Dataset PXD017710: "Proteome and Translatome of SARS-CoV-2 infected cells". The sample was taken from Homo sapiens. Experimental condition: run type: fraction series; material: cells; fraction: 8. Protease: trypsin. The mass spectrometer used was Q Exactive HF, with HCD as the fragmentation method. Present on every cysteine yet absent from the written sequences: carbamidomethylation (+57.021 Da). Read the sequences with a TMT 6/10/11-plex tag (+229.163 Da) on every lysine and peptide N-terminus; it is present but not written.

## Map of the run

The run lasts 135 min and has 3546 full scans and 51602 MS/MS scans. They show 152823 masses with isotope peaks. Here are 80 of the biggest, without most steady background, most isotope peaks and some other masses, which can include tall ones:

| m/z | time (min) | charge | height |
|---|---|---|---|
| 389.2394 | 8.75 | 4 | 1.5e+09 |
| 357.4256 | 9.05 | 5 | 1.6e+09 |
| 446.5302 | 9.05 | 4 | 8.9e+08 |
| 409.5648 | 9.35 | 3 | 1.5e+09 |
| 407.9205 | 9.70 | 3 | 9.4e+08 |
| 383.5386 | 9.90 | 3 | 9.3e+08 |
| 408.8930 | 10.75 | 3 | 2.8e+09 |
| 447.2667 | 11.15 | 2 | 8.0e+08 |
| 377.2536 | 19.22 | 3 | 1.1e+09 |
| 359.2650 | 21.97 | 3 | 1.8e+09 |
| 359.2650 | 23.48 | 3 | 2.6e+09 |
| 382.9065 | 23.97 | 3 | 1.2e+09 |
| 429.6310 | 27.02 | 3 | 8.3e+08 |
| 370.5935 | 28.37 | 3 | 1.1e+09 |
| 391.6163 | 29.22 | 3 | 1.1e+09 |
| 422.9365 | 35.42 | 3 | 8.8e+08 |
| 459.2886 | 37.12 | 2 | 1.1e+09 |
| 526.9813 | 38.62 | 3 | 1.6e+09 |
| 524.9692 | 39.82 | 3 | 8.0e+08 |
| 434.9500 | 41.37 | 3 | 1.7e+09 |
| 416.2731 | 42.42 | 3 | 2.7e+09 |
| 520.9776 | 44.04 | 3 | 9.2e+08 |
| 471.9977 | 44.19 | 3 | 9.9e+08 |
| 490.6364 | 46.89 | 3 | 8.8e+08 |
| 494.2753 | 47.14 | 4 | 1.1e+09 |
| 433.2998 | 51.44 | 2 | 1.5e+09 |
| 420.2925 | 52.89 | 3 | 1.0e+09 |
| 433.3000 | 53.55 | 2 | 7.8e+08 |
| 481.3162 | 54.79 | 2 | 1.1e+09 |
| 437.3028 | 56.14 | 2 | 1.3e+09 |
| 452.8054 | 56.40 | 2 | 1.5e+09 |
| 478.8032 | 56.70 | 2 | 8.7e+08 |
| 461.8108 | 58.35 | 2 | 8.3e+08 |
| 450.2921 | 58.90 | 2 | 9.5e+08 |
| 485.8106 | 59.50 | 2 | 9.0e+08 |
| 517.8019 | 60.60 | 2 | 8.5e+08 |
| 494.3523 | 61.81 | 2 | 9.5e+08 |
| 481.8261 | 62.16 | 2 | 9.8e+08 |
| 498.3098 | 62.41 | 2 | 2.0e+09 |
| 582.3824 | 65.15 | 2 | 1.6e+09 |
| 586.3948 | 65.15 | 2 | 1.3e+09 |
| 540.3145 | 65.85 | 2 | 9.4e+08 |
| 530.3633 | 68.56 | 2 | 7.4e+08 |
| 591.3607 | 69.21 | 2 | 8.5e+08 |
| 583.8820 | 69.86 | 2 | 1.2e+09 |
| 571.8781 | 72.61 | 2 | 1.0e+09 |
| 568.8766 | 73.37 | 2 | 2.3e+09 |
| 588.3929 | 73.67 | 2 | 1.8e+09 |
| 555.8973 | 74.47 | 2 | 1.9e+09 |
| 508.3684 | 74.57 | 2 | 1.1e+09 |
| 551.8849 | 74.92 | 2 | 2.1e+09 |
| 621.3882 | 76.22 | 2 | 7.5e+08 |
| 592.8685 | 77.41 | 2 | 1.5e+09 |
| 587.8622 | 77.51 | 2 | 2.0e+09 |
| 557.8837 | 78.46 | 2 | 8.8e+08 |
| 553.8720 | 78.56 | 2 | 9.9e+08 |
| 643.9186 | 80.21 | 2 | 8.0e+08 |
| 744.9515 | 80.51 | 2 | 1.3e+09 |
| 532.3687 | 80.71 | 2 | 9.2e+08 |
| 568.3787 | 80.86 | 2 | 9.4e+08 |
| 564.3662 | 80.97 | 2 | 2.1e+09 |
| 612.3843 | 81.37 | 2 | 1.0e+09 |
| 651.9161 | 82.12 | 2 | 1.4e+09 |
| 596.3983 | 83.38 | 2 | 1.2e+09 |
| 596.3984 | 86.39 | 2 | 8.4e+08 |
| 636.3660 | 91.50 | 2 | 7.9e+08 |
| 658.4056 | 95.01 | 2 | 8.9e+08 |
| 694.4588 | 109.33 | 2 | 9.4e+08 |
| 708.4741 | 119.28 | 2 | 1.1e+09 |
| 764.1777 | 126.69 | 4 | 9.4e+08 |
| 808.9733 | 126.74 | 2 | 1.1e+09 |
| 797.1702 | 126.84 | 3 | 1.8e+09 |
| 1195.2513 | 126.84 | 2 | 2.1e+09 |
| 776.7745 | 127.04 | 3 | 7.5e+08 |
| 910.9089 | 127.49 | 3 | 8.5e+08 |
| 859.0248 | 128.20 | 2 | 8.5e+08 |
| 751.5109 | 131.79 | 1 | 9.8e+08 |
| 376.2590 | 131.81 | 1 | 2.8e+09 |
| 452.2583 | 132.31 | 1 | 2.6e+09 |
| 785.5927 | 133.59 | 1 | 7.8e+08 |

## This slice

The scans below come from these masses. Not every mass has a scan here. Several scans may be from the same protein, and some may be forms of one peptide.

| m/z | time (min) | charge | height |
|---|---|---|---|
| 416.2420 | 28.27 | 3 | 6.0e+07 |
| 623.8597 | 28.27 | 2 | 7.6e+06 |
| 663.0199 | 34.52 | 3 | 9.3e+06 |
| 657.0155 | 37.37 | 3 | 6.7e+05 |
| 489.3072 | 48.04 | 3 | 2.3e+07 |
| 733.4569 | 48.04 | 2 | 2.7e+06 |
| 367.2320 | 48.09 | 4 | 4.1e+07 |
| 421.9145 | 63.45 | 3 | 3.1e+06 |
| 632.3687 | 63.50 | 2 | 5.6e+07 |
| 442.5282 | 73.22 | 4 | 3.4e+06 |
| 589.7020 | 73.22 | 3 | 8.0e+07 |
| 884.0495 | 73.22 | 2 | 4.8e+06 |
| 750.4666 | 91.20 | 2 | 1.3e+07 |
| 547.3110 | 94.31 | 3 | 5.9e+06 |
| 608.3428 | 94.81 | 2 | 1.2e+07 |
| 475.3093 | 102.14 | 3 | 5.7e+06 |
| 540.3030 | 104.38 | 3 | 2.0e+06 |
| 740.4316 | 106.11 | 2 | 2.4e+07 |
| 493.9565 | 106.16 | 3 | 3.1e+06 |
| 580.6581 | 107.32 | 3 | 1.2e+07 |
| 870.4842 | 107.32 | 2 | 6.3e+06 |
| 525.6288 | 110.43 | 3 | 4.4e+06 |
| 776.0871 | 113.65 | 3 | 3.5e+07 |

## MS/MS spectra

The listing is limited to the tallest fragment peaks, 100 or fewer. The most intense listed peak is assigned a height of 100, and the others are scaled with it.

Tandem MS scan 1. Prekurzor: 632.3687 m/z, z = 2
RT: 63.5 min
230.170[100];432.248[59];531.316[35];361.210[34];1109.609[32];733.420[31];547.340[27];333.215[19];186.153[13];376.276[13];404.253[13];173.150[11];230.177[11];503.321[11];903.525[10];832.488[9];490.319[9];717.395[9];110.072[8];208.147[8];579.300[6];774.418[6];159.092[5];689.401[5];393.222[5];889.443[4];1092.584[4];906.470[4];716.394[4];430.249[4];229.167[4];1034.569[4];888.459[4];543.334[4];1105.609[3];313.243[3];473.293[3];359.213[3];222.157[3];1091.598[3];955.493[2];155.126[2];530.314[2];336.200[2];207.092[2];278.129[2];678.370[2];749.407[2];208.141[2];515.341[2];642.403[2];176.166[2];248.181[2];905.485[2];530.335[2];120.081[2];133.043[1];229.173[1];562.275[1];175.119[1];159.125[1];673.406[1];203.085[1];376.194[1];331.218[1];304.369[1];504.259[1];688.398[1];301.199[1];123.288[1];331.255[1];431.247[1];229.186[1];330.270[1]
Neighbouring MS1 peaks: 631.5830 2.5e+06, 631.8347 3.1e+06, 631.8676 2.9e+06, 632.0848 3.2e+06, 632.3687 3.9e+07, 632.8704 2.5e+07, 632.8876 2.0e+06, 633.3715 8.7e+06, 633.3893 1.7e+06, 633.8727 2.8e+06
Top hit: MAVWGNK, 0.99
Protein: Glutathione S-transferase Mu 1 (GSTM1, P09488) (or a close relative)
Peak assignments: intact tag (230.170), b2 (432.248), b3 (531.316), b1 (361.210), y4 (733.420), y3 (547.340), a1 (333.215), y1 (376.276), a2 (404.253), a3 (503.321), y6 (903.525), y5 (832.488), y2 (490.319), b4 (717.395), b5 (774.418), imm(W) (159.092), a4 (689.401), y4-NH3 (716.394), b6 (888.459), y2-NH3 (473.293), y3-NH3 (530.314)

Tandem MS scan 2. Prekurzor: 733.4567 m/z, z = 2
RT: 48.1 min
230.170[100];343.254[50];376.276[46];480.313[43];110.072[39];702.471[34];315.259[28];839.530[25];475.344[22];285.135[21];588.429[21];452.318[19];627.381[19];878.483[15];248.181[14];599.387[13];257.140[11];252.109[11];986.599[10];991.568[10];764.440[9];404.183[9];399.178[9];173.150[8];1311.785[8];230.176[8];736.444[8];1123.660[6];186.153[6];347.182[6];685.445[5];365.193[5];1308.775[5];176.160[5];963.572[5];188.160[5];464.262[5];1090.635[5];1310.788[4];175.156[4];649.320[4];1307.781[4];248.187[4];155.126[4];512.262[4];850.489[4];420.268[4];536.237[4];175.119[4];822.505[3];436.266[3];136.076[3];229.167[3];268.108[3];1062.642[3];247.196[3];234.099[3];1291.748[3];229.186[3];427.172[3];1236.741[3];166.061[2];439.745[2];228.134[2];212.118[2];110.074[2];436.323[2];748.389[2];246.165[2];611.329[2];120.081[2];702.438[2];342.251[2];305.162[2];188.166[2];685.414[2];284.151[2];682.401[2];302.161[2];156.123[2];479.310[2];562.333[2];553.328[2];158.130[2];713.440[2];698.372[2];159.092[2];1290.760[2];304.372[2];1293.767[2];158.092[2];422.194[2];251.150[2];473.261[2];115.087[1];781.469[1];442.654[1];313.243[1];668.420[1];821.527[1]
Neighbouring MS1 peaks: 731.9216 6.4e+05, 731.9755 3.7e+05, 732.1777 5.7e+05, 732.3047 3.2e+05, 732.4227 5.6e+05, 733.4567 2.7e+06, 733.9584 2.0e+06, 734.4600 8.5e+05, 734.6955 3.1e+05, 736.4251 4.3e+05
Top hit: LHFHNLVK, 0.99
Protein: Nucleolar protein 56 (NOP56, O00567)
Peak assignments: intact tag (230.170), b1 (343.254), y1 (376.276), b2 (480.313), imm(H) (110.072), y4 (702.471), a1 (315.259), y5 (839.530), y2 (475.344), internal HF (285.135), y3 (588.429), a2 (452.318), b3 (627.381), b5 (878.483), a3 (599.387), internal HF-CO (257.140), internal HN (252.109), y6 (986.599), b6 (991.568), b4 (764.440), internal FHN (399.178), a4 (736.444), y7 (1123.660), y4-NH3 (685.445), internal HNL (365.193), a6 (963.572), internal HNLV (464.262), b7 (1090.635), internal FHNL (512.262), a5 (850.489), y5²⁺ (420.268), internal HFHN (536.237), y5-NH3 (822.505), a7 (1062.642), b5²⁺ (439.745), internal NL (228.134), imm(F) (120.081), y7²⁺ (562.333), internal HFH (422.194)

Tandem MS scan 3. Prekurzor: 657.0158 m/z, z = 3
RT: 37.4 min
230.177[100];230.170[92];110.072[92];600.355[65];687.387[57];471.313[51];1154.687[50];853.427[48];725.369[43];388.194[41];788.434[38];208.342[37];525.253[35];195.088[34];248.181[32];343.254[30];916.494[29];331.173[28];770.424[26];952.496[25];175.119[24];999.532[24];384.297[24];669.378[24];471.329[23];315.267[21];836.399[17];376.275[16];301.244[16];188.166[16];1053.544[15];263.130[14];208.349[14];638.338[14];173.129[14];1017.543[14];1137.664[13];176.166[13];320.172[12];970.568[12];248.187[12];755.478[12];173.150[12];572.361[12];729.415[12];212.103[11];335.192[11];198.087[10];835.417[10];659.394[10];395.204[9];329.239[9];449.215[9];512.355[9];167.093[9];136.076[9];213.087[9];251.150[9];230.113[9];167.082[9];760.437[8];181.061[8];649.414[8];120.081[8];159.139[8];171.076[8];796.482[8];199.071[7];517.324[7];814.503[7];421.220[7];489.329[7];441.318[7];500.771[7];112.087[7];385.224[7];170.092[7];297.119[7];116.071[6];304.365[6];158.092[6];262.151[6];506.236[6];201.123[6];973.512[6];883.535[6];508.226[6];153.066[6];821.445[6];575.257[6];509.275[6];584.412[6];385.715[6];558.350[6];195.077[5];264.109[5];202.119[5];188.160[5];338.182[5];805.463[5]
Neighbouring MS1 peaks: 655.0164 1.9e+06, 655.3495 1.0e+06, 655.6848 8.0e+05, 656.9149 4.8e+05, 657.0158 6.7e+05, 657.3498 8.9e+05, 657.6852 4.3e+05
Top hit: LQESTQTVQSLHGS(-h2o)SR, 0.80 / LQESTQTVQSLHGSS(-h2o)R, 0.10
Protein: Serine/threonine-protein kinase MRCK beta (CDC42BPB, Q9Y5S2)
Peak assignments (first sequence): intact tag (230.170), imm(H) (110.072), b3 (600.355), b4 (687.387), b2 (471.313), y8 (853.427), y7 (725.369), y4 (388.194), b5 (788.434), y5 (525.253), internal HG (195.088), b1 (343.254), b6 (916.494), y3 (331.173), b5-H2O (770.424), y9 (952.496), y1 (175.119), b7-H2O (999.532), b4-H2O (669.378), y8-NH3 (836.399), y10 (1053.544), y5²⁺ (263.130), y6 (638.338), internal TV-CO (173.129), b7 (1017.543), internal SLH-H2O (320.172), a3 (572.361), internal TQ-H2O (212.103), y8-H2O (835.417), a4 (659.394), internal SLHG (395.204), internal HG-CO (167.093), internal LH (251.150), internal TQ (230.113), a5 (760.437), imm(R-NH3) (112.087), y1-NH3 (158.092), y2 (262.151), internal TV (201.123), y5-NH3 (508.226), internal HGS(-h2o) (264.109), internal TQ-CO (202.119), internal SLH (338.182)

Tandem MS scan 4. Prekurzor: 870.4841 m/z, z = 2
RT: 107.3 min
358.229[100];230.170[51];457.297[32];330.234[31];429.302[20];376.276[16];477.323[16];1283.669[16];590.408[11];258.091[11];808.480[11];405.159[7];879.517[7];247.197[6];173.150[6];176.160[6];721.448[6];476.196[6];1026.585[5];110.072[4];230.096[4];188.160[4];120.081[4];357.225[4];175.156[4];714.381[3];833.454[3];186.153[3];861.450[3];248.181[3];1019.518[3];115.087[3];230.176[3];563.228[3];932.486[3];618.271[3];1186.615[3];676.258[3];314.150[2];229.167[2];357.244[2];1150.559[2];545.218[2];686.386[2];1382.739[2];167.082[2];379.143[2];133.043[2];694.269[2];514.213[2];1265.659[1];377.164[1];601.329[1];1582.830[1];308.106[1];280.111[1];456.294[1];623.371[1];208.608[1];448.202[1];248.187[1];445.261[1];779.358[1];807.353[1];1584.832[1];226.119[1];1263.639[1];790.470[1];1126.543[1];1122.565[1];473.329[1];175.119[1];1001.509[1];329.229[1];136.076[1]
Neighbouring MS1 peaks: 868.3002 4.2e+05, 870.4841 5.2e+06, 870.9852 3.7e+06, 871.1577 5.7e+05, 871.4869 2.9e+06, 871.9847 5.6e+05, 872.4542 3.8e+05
Top hit: QVPCFASMLTK, 0.99
Protein: Caspase-6 (CASP6, P55212)
Peak assignments: b1 (358.229), intact tag (230.170), b2 (457.297), a1 (330.234), a2 (429.302), y1 (376.276), y2 (477.323), y9 (1283.669), y3 (590.408), internal PC (258.091), y5 (808.480), internal PCF (405.159), y6 (879.517), y4 (721.448), internal PCFA (476.196), y7 (1026.585), internal PC-CO (230.096), imm(F) (120.081), b4 (714.381), a5 (833.454), b5 (861.450), b7 (1019.518), internal PCFAS (563.228), b6 (932.486), y8 (1186.615), b8 (1150.559), a4 (686.386), y10 (1382.739), internal CFA (379.143), imm(C(cam)) (133.043), internal PCFASM (694.269), y9-H2O (1265.659), internal CF (308.106), internal CF-CO (280.111), b9 (1263.639), y5-H2O (790.470), a8 (1122.565), b7-H2O (1001.509)

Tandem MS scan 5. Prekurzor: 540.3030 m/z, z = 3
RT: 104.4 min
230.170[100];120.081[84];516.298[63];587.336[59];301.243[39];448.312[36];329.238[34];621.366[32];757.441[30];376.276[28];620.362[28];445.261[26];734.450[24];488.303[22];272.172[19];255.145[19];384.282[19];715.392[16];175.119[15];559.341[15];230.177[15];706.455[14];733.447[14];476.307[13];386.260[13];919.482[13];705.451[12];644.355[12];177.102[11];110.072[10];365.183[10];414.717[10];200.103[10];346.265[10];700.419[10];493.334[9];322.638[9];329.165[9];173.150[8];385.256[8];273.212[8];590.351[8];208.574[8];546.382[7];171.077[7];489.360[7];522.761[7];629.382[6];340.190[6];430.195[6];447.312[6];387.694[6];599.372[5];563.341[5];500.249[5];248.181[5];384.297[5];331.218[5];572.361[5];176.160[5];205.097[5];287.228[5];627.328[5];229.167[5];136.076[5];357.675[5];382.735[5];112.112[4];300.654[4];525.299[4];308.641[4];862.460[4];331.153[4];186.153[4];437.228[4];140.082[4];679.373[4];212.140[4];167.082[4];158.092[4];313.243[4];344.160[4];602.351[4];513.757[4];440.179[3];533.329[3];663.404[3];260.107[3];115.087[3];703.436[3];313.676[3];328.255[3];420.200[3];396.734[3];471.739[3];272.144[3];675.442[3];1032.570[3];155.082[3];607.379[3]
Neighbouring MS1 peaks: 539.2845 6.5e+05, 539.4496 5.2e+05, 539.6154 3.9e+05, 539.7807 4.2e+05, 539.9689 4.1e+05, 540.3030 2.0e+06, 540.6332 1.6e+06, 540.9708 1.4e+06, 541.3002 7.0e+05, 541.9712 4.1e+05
Top hit: TNAALGFAQMLPR, 0.99
Protein: Mitochondrial inner membrane m-AAA protease component paraplegin (SPG7, Q9UQ90)
Peak assignments: intact tag (230.170), imm(F) (120.081), b3 (516.298), b4 (587.336), b6 (757.441), b2 (445.261), a3 (488.303), y2 (272.172), y2-NH3 (255.145), y6 (715.392), y1 (175.119), a4 (559.341), y8 (919.482), y5 (644.355), b5 (700.419), y3 (385.256), b1 (331.218), y5-NH3 (627.328), y7 (862.460), y1-NH3 (158.092), y9 (1032.570)

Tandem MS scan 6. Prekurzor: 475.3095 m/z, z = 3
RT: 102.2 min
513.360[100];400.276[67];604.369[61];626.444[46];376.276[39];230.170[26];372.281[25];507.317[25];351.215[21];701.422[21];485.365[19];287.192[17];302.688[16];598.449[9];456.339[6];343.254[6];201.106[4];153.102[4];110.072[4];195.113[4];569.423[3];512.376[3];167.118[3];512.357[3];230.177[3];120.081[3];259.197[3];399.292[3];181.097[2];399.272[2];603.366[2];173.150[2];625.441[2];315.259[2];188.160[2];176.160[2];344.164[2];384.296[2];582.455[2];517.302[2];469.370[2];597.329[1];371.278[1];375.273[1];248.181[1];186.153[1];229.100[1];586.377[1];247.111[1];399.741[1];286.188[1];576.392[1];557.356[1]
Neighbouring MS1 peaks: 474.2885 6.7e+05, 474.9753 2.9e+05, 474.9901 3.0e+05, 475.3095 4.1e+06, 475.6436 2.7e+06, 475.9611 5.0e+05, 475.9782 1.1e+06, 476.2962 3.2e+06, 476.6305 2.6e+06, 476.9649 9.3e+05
Top hit: GLLLPPPMK, 0.99
Protein: Eukaryotic translation initiation factor 5B (EIF5B, O60841)
Peak assignments: b3 (513.360), b2 (400.276), y3 (604.369), b4 (626.444), y1 (376.276), intact tag (230.170), a2 (372.281), y2 (507.317), y4²⁺ (351.215), y4 (701.422), a3 (485.365), b1 (287.192), y3²⁺ (302.688), a4 (598.449), internal PM-CO (201.106), internal PP (195.113), internal PP-CO (167.118), a1 (259.197), internal PM (229.100), y5²⁺ (399.741)

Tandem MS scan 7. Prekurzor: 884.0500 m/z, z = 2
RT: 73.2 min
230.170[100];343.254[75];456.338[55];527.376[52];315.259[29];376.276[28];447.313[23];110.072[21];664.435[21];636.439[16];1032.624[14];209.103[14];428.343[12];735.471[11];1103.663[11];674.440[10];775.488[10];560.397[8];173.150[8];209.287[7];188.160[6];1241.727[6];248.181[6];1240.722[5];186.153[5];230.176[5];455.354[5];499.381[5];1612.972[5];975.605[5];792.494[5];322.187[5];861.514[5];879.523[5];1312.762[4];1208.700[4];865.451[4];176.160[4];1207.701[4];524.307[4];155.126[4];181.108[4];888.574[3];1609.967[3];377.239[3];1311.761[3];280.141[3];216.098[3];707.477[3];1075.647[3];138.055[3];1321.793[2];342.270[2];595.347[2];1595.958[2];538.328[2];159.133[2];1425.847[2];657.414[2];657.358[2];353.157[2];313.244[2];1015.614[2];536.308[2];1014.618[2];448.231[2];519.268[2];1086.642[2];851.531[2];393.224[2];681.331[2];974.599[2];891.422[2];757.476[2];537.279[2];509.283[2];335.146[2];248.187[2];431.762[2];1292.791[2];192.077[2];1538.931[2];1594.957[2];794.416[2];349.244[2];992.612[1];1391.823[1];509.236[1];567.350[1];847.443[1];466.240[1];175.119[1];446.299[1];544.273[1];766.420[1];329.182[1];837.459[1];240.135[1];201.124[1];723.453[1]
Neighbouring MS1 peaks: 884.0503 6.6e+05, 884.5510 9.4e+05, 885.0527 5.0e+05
Top hit: LIAHAGSLTNLAK, 0.99
Protein: Nucleolar protein 56 (NOP56, O00567)
Peak assignments: intact tag (230.170), b1 (343.254), b2 (456.338), b3 (527.376), a1 (315.259), y1 (376.276), y2 (447.313), imm(H) (110.072), b4 (664.435), a4 (636.439), y8 (1032.624), internal AH (209.103), a2 (428.343), b5 (735.471), y9 (1103.663), y4 (674.440), y5 (775.488), y3 (560.397), y10 isotope (1241.727), y10 (1240.722), a3 (499.381), y7 (975.605), b6 (792.494), internal IAH (322.187), b7-H2O (861.514), b7 (879.523), y11 isotope (1312.762), b10 isotope (1208.700), b10 (1207.701), internal AH-CO (181.108), y6 (888.574), y11 (1311.761), internal AHA (280.141), internal TN (216.098), a5 (707.477), b9-H2O (1075.647), b10-H2O²⁺ (595.347), b9-H2O²⁺ (538.328), y4-NH3 (657.414), internal HAGS (353.157), y8-H2O isotope (1015.614), y8-H2O (1014.618), y9-NH3 (1086.642), a7 (851.531), internal IAHA (393.224), b8-H2O (974.599), y5-H2O (757.476), b8 (992.612), b12 (1391.823), internal LTN (329.182), internal SL (201.124)

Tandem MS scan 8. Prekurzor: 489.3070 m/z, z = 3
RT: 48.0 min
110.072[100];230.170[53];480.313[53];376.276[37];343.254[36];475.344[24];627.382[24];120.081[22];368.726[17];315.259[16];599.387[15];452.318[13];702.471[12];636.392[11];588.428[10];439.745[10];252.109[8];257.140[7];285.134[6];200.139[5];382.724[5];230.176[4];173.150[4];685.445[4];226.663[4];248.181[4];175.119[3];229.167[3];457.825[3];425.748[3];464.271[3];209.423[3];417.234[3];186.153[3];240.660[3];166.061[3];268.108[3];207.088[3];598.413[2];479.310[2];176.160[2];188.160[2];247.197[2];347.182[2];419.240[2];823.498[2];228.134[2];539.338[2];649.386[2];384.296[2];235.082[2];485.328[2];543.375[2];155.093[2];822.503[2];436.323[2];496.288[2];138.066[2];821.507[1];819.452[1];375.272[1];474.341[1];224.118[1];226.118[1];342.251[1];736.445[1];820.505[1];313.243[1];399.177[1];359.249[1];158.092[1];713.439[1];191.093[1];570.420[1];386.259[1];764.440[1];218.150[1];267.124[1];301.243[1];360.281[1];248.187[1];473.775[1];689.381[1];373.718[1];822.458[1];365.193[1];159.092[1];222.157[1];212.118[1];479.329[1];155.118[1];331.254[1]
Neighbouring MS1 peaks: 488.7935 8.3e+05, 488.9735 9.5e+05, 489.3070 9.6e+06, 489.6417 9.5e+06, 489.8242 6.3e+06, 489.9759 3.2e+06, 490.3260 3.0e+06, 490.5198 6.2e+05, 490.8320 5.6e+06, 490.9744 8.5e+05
The same neutral mass as scan 2, in a different charge state and at about the same time. Recurring here: scan 2's b2, b3, b4, b5²⁺, y1, y2, y3 and y4.
Top hit: LHFHNLVK, 0.99
Protein: Nucleolar protein 56 (NOP56, O00567)
Peak assignments: imm(H) (110.072), intact tag (230.170), b2 (480.313), y1 (376.276), b1 (343.254), y2 (475.344), b3 (627.382), imm(F) (120.081), a1 (315.259), a3 (599.387), a2 (452.318), y4 (702.471), y3 (588.428), b5²⁺ (439.745), internal HN (252.109), internal HF-CO (257.140), internal HF (285.134), internal NL-CO (200.139), b4²⁺ (382.724), y4-NH3 (685.445), b2²⁺ (240.660), internal NL (228.134), y5-NH3 (822.503), b6²⁺ (496.288), a4 (736.445), internal FHN (399.177), y1-NH3 (359.249), y3-H2O (570.420), b4 (764.440), b4-H2O²⁺ (373.718), internal HNL (365.193)

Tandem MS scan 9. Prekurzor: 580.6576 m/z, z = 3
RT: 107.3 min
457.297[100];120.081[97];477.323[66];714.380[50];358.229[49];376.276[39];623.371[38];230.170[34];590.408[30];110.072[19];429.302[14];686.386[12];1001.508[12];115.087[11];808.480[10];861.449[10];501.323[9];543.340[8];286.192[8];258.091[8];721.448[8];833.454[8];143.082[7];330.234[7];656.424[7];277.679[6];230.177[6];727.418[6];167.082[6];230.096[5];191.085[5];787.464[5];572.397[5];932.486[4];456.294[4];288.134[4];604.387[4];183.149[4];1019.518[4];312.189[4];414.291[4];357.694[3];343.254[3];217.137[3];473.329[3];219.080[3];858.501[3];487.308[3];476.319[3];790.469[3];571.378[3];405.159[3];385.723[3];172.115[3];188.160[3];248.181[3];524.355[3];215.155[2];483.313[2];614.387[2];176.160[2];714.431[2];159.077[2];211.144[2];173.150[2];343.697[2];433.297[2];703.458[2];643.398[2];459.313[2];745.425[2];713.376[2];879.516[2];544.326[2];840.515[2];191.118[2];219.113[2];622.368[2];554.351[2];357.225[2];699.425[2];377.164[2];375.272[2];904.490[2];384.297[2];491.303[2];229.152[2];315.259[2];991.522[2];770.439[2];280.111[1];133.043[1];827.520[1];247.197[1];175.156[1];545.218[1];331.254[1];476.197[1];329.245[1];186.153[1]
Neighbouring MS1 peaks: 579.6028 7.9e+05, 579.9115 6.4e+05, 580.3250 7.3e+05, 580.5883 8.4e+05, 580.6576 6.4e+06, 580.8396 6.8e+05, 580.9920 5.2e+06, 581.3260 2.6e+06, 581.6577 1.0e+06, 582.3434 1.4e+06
The same neutral mass as scan 4, at another charge and at about the same time. The peaks in common include scan 4's b6, b7, y1, y2, y3, y4, y5 and y6.
Top hit: QVPCFASMLTK, 0.99
Protein: Caspase-6 (CASP6, P55212)
Peak assignments: b2 (457.297), imm(F) (120.081), y2 (477.323), b4 (714.380), b1 (358.229), y1 (376.276), intact tag (230.170), y3 (590.408), a2 (429.302), a4 (686.386), b7-H2O (1001.508), y5 (808.480), b5 (861.449), internal PC (258.091), y4 (721.448), a5 (833.454), a1 (330.234), internal PC-CO (230.096), internal SM-CO (191.085), y3-H2O (572.397), b6 (932.486), b7 (1019.518), internal SM (219.080), y5-H2O (790.469), internal PCF (405.159), internal AS (159.077), y2-H2O (459.313), y6 (879.516), internal FA-CO (191.118), internal FA (219.113), b3 (554.351), a6 (904.490), a7 (991.522), imm(C(cam)) (133.043), internal PCFA (476.197)

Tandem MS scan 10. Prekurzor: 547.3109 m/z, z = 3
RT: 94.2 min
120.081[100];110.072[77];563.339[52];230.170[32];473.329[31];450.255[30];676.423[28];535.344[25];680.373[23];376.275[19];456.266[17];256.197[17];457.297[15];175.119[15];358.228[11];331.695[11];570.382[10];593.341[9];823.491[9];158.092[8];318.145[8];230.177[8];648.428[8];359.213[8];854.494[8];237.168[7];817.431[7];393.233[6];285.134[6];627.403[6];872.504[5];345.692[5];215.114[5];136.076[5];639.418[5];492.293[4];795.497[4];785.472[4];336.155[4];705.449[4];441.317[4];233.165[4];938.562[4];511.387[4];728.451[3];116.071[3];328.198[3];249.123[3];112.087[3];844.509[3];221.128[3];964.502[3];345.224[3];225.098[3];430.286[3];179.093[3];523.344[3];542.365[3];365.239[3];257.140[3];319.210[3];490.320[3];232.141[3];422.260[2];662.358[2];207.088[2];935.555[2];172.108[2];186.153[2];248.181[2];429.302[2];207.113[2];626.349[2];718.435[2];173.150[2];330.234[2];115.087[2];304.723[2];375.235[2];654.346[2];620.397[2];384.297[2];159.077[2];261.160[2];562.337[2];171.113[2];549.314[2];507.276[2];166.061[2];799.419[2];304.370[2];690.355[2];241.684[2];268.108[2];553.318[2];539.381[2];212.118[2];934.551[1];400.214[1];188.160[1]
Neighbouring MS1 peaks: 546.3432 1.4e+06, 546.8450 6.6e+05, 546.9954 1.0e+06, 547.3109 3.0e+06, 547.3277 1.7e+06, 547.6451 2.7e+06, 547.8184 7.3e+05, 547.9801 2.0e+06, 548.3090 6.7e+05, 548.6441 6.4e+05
Top hit: YGLIFHSTFIGR, 0.99
Protein: Nucleolar protein 56 (NOP56, O00567)
Peak assignments: imm(F) (120.081), imm(H) (110.072), b3 (563.339), intact tag (230.170), b2 (450.255), b4 (676.423), a3 (535.344), y6 (680.373), y1 (175.119), y5 (593.341), b5 (823.491), y1-NH3 (158.092), internal STF-H2O (318.145), a4 (648.428), y7 (817.431), b1 (393.233), internal FH (285.134), y2-NH3 (215.114), imm(Y) (136.076), y4 (492.293), a5 (795.497), internal STF (336.155), internal IF-CO (233.165), y3-NH3 (328.198), internal TF (249.123), imm(R-NH3) (112.087), internal TF-CO (221.128), y8 (964.502), y3 (345.224), internal HS (225.098), a1 (365.239), internal FH-CO (257.140), y2 (232.141), a2 (422.260), y6-H2O (662.358), internal HS-H2O (207.088), internal IF (261.160), internal GL (171.113), y7-H2O (799.419), y7-H2O²⁺ (400.214)
Likely co-fragmented peptide: QVIGTGSFFPK/3 at m/z 546.99, with y1 (376.275), b2 (457.297), y2 (473.329), b3 (570.382), y3 (620.397), b4 (627.403), b5 (728.451), b6 (785.472), y5 (854.494), b7 (872.504)

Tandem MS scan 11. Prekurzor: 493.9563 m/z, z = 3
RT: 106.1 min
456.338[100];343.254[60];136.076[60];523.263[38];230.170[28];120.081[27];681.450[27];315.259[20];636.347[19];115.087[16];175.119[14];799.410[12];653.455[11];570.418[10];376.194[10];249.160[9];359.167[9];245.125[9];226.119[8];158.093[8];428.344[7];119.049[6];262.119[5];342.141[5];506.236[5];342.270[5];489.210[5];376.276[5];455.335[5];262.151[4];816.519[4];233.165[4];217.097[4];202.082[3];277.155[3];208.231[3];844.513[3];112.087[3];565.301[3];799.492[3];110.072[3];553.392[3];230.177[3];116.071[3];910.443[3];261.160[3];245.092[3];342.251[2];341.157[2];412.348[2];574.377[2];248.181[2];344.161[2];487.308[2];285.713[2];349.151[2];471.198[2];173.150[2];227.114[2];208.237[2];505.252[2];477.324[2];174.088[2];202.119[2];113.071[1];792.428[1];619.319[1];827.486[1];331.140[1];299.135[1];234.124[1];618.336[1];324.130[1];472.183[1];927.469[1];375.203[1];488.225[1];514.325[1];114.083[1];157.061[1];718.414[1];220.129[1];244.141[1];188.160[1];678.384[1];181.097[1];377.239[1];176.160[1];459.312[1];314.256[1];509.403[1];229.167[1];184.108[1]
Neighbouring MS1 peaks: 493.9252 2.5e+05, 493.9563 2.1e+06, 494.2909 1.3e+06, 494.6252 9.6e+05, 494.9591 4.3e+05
Top hit: ILPQYIFNSR, 0.99
Protein: Eukaryotic translation initiation factor 5B (EIF5B, O60841)
Peak assignments: b2 (456.338), b1 (343.254), imm(Y) (136.076), y4 (523.263), intact tag (230.170), imm(F) (120.081), b4 (681.450), a1 (315.259), y5 (636.347), y1 (175.119), y6 (799.410), a4 (653.455), y3 (376.194), internal YI-CO (249.160), y3-NH3 (359.167), y2-NH3 (245.125), internal PQ (226.119), y1-NH3 (158.093), a2 (428.344), internal FN (262.119), y4-NH3 (506.236), y2 (262.151), a5 (816.519), internal IF-CO (233.165), internal NS (202.082), internal YI (277.155), b5 (844.513), imm(R-NH3) (112.087), b3 (553.392), y7-NH3 (910.443), internal IF (261.160), internal FNS (349.151), y4-H2O (505.252), internal NS-CO (174.088), y5-NH3 (619.319), b5-NH3 (827.486), internal FNS-H2O (331.140), internal FN-CO (234.124), y5-H2O (618.336), y7 (927.469), internal IFN (375.203), y2-H2O (244.141)

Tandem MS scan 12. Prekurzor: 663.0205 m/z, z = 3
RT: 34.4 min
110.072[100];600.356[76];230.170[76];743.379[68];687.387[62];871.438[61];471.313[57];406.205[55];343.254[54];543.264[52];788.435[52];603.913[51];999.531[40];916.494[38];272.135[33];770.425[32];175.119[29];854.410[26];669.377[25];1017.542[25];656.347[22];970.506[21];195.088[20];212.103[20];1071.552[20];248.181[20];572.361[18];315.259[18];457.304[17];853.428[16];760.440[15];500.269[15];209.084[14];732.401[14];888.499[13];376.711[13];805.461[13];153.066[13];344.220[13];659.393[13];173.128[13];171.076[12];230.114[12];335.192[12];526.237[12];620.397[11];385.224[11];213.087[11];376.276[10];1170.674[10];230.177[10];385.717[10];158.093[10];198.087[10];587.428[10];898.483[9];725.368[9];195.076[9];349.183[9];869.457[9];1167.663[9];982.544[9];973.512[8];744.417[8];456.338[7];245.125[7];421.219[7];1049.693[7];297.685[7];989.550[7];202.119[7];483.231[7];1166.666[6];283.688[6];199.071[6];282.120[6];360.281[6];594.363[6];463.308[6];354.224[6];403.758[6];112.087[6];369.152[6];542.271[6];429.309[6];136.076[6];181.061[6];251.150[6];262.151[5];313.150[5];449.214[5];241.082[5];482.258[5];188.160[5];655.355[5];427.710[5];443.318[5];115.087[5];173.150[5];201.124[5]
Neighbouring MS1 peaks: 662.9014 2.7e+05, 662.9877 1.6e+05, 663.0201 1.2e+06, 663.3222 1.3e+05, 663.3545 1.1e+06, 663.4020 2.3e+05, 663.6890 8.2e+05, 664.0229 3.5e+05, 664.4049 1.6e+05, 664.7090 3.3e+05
Top hit: LQESTQTVQSLHGSSR, 0.99
Protein: Serine/threonine-protein kinase MRCK beta (CDC42BPB, Q9Y5S2)
Peak assignments: imm(H) (110.072), b3 (600.356), intact tag (230.170), y7 (743.379), b4 (687.387), y8 (871.438), b2 (471.313), y4 (406.205), b1 (343.254), y5 (543.264), b5 (788.435), b7-H2O (999.531), b6 (916.494), y5²⁺ (272.135), b5-H2O (770.425), y1 (175.119), y8-NH3 (854.410), b4-H2O (669.377), b7 (1017.542), y6 (656.347), y9 (970.506), internal HG (195.088), internal TQ-H2O (212.103), y10 (1071.552), a3 (572.361), a1 (315.259), y8-H2O (853.428), a5 (760.440), a6 (888.499), a4 (659.393), internal TV-CO (173.128), internal TQ (230.114), y5-NH3 (526.237), y1-NH3 (158.093), b6-H2O (898.483), y7-H2O (725.368), y3 (349.183), y2-NH3 (245.125), a7 (989.550), internal TQ-CO (202.119), internal HGS (282.120), imm(R-NH3) (112.087), internal HGSS (369.152), internal LH (251.150), y2 (262.151), y8-NH3²⁺ (427.710), a2 (443.318), internal TV (201.124)

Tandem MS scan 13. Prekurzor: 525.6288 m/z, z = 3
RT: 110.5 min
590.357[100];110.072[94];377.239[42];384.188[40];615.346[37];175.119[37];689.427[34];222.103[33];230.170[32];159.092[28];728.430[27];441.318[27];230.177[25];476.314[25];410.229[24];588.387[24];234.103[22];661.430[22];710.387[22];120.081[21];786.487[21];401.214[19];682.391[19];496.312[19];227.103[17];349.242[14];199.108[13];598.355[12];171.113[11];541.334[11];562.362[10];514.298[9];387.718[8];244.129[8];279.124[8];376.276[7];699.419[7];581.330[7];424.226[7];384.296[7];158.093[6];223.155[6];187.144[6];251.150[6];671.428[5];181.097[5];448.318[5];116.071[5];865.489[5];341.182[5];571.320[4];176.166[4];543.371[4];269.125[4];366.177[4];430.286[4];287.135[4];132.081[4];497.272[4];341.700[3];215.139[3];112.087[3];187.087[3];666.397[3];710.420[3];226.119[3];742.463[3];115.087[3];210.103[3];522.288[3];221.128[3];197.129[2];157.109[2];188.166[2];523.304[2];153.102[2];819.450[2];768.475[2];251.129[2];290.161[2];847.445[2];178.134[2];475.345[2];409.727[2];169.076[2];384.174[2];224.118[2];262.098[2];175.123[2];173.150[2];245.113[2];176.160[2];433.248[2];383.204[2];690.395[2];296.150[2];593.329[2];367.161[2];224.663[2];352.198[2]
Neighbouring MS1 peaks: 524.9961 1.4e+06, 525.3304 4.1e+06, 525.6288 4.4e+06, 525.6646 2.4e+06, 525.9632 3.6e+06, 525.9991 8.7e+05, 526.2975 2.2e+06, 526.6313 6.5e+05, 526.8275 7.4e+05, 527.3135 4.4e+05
Top hit: FFWHLTLPER, 0.99
Protein: Caspase-6 (CASP6, P55212)
Peak assignments: imm(H) (110.072), b1 (377.239), y3-NH3 (384.188), y5 (615.346), y1 (175.119), intact tag (230.170), imm(W) (159.092), y6 (728.430), b3 (710.387), imm(F) (120.081), y3 (401.214), a3 (682.391), a2 (496.312), internal PE (227.103), a1 (349.242), internal PE-CO (199.108), y4 (514.298), b4²⁺ (424.226), y1-NH3 (158.093), internal HL-CO (223.155), internal LT-CO (187.144), internal HL (251.150), y7 (865.489), y2-NH3 (287.135), y4-NH3 (497.272), internal LT (215.139), imm(R-NH3) (112.087), y6-H2O (710.420), b6-H2O²⁺ (522.288), internal LT-H2O (197.129), y1-H2O (157.109), a4 (819.450), b4 (847.445), y7²⁺ (433.248), y3-H2O (383.204), internal HLT (352.198)

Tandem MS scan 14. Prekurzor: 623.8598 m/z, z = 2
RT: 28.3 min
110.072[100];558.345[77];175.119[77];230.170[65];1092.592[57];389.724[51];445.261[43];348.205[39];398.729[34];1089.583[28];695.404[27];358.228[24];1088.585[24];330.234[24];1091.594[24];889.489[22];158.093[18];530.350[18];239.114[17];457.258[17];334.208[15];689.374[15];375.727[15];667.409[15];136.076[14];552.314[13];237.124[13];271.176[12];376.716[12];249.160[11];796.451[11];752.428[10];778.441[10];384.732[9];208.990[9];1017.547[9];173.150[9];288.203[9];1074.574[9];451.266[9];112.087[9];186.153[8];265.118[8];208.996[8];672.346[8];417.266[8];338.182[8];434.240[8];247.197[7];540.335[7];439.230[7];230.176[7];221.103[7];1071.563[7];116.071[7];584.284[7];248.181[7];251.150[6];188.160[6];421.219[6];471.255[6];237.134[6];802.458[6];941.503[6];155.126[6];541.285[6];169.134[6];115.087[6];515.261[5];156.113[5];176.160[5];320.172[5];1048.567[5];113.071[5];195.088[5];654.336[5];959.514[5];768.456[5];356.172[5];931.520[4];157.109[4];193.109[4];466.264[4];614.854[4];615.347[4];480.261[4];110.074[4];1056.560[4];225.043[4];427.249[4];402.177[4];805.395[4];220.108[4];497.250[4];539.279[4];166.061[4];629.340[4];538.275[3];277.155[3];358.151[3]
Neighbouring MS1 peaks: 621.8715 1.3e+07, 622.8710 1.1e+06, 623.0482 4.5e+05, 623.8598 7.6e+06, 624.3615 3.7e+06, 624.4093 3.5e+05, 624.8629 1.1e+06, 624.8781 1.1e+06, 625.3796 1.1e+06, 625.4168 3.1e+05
Top hit: QSLHTYLR, 0.99
Protein: Nucleolar protein 56 (NOP56, O00567)
Peak assignments: imm(H) (110.072), b3 (558.345), y1 (175.119), intact tag (230.170), b5-H2O²⁺ (389.724), b2 (445.261), b4²⁺ (348.205), b5²⁺ (398.729), b4 (695.404), b1 (358.228), a1 (330.234), y7 (889.489), y1-NH3 (158.093), a3 (530.350), internal HT (239.114), y5 (689.374), a4 (667.409), imm(Y) (136.076), y4 (552.314), internal TY-CO (237.124), y2-NH3 (271.176), internal YL-CO (249.160), b5 (796.451), b5-H2O (778.441), y2 (288.203), y3 (451.266), imm(R-NH3) (112.087), internal TY (265.118), y5-NH3 (672.346), a2 (417.266), internal SLH (338.182), y3-NH3 (434.240), b3-H2O (540.335), internal SLHT (439.230), internal HT-H2O (221.103), internal LH (251.150), b6-H2O²⁺ (471.255), y6 (802.458), b6-H2O (941.503), internal LHTY (515.261), internal SLH-H2O (320.172), b6 (959.514), a5 (768.456), a6 (931.520), y1-H2O (157.109), precursor-H2O²⁺ (614.854), precursor-NH3²⁺ (615.347), b6²⁺ (480.261), b2-H2O (427.249), internal HTY (402.177), internal YL (277.155)

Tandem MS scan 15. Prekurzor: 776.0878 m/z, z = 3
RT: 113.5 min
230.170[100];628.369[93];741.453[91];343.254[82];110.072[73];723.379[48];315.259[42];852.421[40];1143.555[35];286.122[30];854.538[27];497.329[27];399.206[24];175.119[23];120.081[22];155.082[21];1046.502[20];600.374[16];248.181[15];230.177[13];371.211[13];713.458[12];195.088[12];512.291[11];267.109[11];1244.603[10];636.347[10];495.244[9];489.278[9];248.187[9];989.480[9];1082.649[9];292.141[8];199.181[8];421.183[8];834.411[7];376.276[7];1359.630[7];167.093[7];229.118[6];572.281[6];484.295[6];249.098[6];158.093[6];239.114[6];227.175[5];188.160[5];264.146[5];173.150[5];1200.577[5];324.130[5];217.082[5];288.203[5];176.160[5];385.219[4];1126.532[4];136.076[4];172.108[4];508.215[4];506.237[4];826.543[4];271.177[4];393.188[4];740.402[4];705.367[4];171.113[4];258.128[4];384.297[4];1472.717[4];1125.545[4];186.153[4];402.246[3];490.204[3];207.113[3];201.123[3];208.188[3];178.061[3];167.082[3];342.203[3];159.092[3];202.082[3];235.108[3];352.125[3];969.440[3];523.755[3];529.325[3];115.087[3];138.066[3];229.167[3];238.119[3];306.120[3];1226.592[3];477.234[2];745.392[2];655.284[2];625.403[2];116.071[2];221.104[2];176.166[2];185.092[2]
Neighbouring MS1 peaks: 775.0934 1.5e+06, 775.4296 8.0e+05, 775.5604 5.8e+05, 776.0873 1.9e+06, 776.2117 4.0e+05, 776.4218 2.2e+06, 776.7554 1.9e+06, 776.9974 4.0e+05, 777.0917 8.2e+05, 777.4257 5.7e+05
Top hit: IPGMLIIDTPGHESFSNLR, 0.99
Protein: Eukaryotic translation initiation factor 5B (EIF5B, O60841)
Peak assignments: intact tag (230.170), b4 (628.369), b5 (741.453), b1 (343.254), imm(H) (110.072), y6 (723.379), a1 (315.259), y7 (852.421), y10 (1143.555), internal PGM (286.122), b6 (854.538), b3 (497.329), internal PGML (399.206), y1 (175.119), imm(F) (120.081), internal PG (155.082), y9 (1046.502), a4 (600.374), a5 (713.458), internal GH (195.088), internal PGMLI (512.291), internal HE (267.109), y11 (1244.603), y5 (636.347), y8²⁺ (495.244), y4 (489.278), y8 (989.480), b8 (1082.649), internal PGH (292.141), internal LI-CO (199.181), internal PGHE (421.183), y7-H2O (834.411), y12 (1359.630), internal GH-CO (167.093), internal ID (229.118), y10²⁺ (572.281), internal HE-H2O (249.098), y1-NH3 (158.093), internal HE-CO (239.114), internal LI (227.175), internal GHE (324.130), internal DT (217.082), y2 (288.203), y3-NH3 (385.219), y10-NH3 (1126.532), internal PGHES (508.215), a6 (826.543), y2-NH3 (271.177), internal TPGH (393.188), y6-H2O (705.367), y13 (1472.717), y10-H2O (1125.545), y3 (402.246), internal SF-CO (207.113), internal ID-CO (201.123), internal IID (342.203), internal SN (202.082), internal SF (235.108), y9²⁺ (523.755), internal GHE-H2O (306.120), y11-H2O (1226.592), internal PGHESF (655.284)

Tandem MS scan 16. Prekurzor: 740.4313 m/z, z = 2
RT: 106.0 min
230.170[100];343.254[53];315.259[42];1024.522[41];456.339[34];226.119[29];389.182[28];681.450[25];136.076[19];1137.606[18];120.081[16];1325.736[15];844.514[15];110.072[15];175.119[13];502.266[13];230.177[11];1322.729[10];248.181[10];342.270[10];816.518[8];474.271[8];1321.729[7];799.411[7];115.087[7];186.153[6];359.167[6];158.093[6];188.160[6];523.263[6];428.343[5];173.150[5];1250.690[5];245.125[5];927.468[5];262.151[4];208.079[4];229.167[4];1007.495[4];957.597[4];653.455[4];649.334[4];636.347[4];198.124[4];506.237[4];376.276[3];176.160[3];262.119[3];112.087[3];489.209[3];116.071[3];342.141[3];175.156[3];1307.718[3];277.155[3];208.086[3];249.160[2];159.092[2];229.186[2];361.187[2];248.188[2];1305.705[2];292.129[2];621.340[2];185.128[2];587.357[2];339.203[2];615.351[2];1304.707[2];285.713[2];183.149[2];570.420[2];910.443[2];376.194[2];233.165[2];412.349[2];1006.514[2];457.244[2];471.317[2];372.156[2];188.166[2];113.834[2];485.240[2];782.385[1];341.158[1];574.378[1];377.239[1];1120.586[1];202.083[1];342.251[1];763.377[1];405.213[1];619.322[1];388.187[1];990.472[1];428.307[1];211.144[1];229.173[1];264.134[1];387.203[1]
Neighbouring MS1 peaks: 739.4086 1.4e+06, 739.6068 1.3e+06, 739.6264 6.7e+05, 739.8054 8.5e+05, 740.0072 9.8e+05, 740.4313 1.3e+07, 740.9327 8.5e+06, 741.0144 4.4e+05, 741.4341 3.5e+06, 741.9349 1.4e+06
Same neutral mass as scan 11, in a different charge state and at about the same time. The peaks in common include scan 11's b5, y1, y2, y3, y4, y5, y6 and y7.
Top hit: ILPQYIFNSR, 0.99
Protein: Eukaryotic translation initiation factor 5B (EIF5B, O60841)
Peak assignments: intact tag (230.170), b1 (343.254), a1 (315.259), y8 (1024.522), b2 (456.339), internal PQ (226.119), internal PQY (389.182), b4 (681.450), imm(Y) (136.076), y9 (1137.606), imm(F) (120.081), b5 (844.514), y1 (175.119), internal LPQY (502.266), a5 (816.518), y6 (799.411), y3-NH3 (359.167), y1-NH3 (158.093), y4 (523.263), a2 (428.343), y2-NH3 (245.125), y7 (927.468), y2 (262.151), y8-NH3 (1007.495), b6 (957.597), a4 (653.455), internal PQYIF (649.334), y5 (636.347), internal PQ-CO (198.124), y4-NH3 (506.237), internal FN (262.119), imm(R-NH3) (112.087), internal YI (277.155), internal YI-CO (249.160), internal QY (292.129), internal LPQ (339.203), internal LP-CO (183.149), y7-NH3 (910.443), y3 (376.194), y8-H2O (1006.514), y6-NH3 (782.385), y9-NH3 (1120.586), internal NS (202.083), internal PQYIFN (763.377), internal QYI (405.213), y5-NH3 (619.322), internal LP (211.144), internal QY-CO (264.134)

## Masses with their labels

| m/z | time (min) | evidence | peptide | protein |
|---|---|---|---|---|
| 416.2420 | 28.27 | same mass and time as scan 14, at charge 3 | QSLHTYLR | NOP56 |
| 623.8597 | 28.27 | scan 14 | QSLHTYLR | NOP56 |
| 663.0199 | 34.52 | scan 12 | LQESTQTVQSLHGSSR | CDC42BPB |
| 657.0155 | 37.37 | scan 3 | LQESTQTVQSLHGS(-h2o)SR (site uncertain) | CDC42BPB |
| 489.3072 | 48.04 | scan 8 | LHFHNLVK | NOP56 |
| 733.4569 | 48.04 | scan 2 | LHFHNLVK | NOP56 |
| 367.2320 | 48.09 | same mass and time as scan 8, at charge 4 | LHFHNLVK | NOP56 |
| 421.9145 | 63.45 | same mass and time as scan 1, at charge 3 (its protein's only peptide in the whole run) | MAVWGNK | GSTM1 (or a close relative) (rests on one peptide) |
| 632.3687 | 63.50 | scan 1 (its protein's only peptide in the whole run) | MAVWGNK | GSTM1 (or a close relative) (rests on one peptide) |
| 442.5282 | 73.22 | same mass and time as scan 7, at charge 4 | LIAHAGSLTNLAK | NOP56 |
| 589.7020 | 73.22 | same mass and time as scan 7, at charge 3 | LIAHAGSLTNLAK | NOP56 |
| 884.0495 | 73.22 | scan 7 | LIAHAGSLTNLAK | NOP56 |
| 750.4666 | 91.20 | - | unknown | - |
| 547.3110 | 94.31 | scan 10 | YGLIFHSTFIGR | NOP56 |
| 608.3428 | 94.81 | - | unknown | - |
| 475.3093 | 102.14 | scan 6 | GLLLPPPMK | EIF5B |
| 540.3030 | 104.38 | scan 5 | TNAALGFAQMLPR | SPG7 |
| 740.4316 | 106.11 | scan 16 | ILPQYIFNSR | EIF5B |
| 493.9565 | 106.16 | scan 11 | ILPQYIFNSR | EIF5B |
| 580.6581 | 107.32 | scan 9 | QVPCFASMLTK | CASP6 |
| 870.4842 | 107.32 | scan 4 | QVPCFASMLTK | CASP6 |
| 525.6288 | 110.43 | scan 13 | FFWHLTLPER | CASP6 |
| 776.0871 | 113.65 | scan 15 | IPGMLIIDTPGHESFSNLR | EIF5B |

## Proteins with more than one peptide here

- Scans 2, 7, 8, 10 and 14: 4 peptides of Nucleolar protein 56 (NOP56, O00567). These scans cover residues 127-134, 279-286, 308-320 and 348-359 of its 594 residues.
- Scans 4, 9 and 13: 2 peptides of Caspase-6 (CASP6, P55212). These scans cover residues 55-64 and 274-284 of its 293 residues.
- Scans 6, 11, 15 and 16: 3 peptides of Eukaryotic translation initiation factor 5B (EIF5B, O60841). These scans cover residues 695-713, 903-911 and 1096-1105 of its 1220 residues.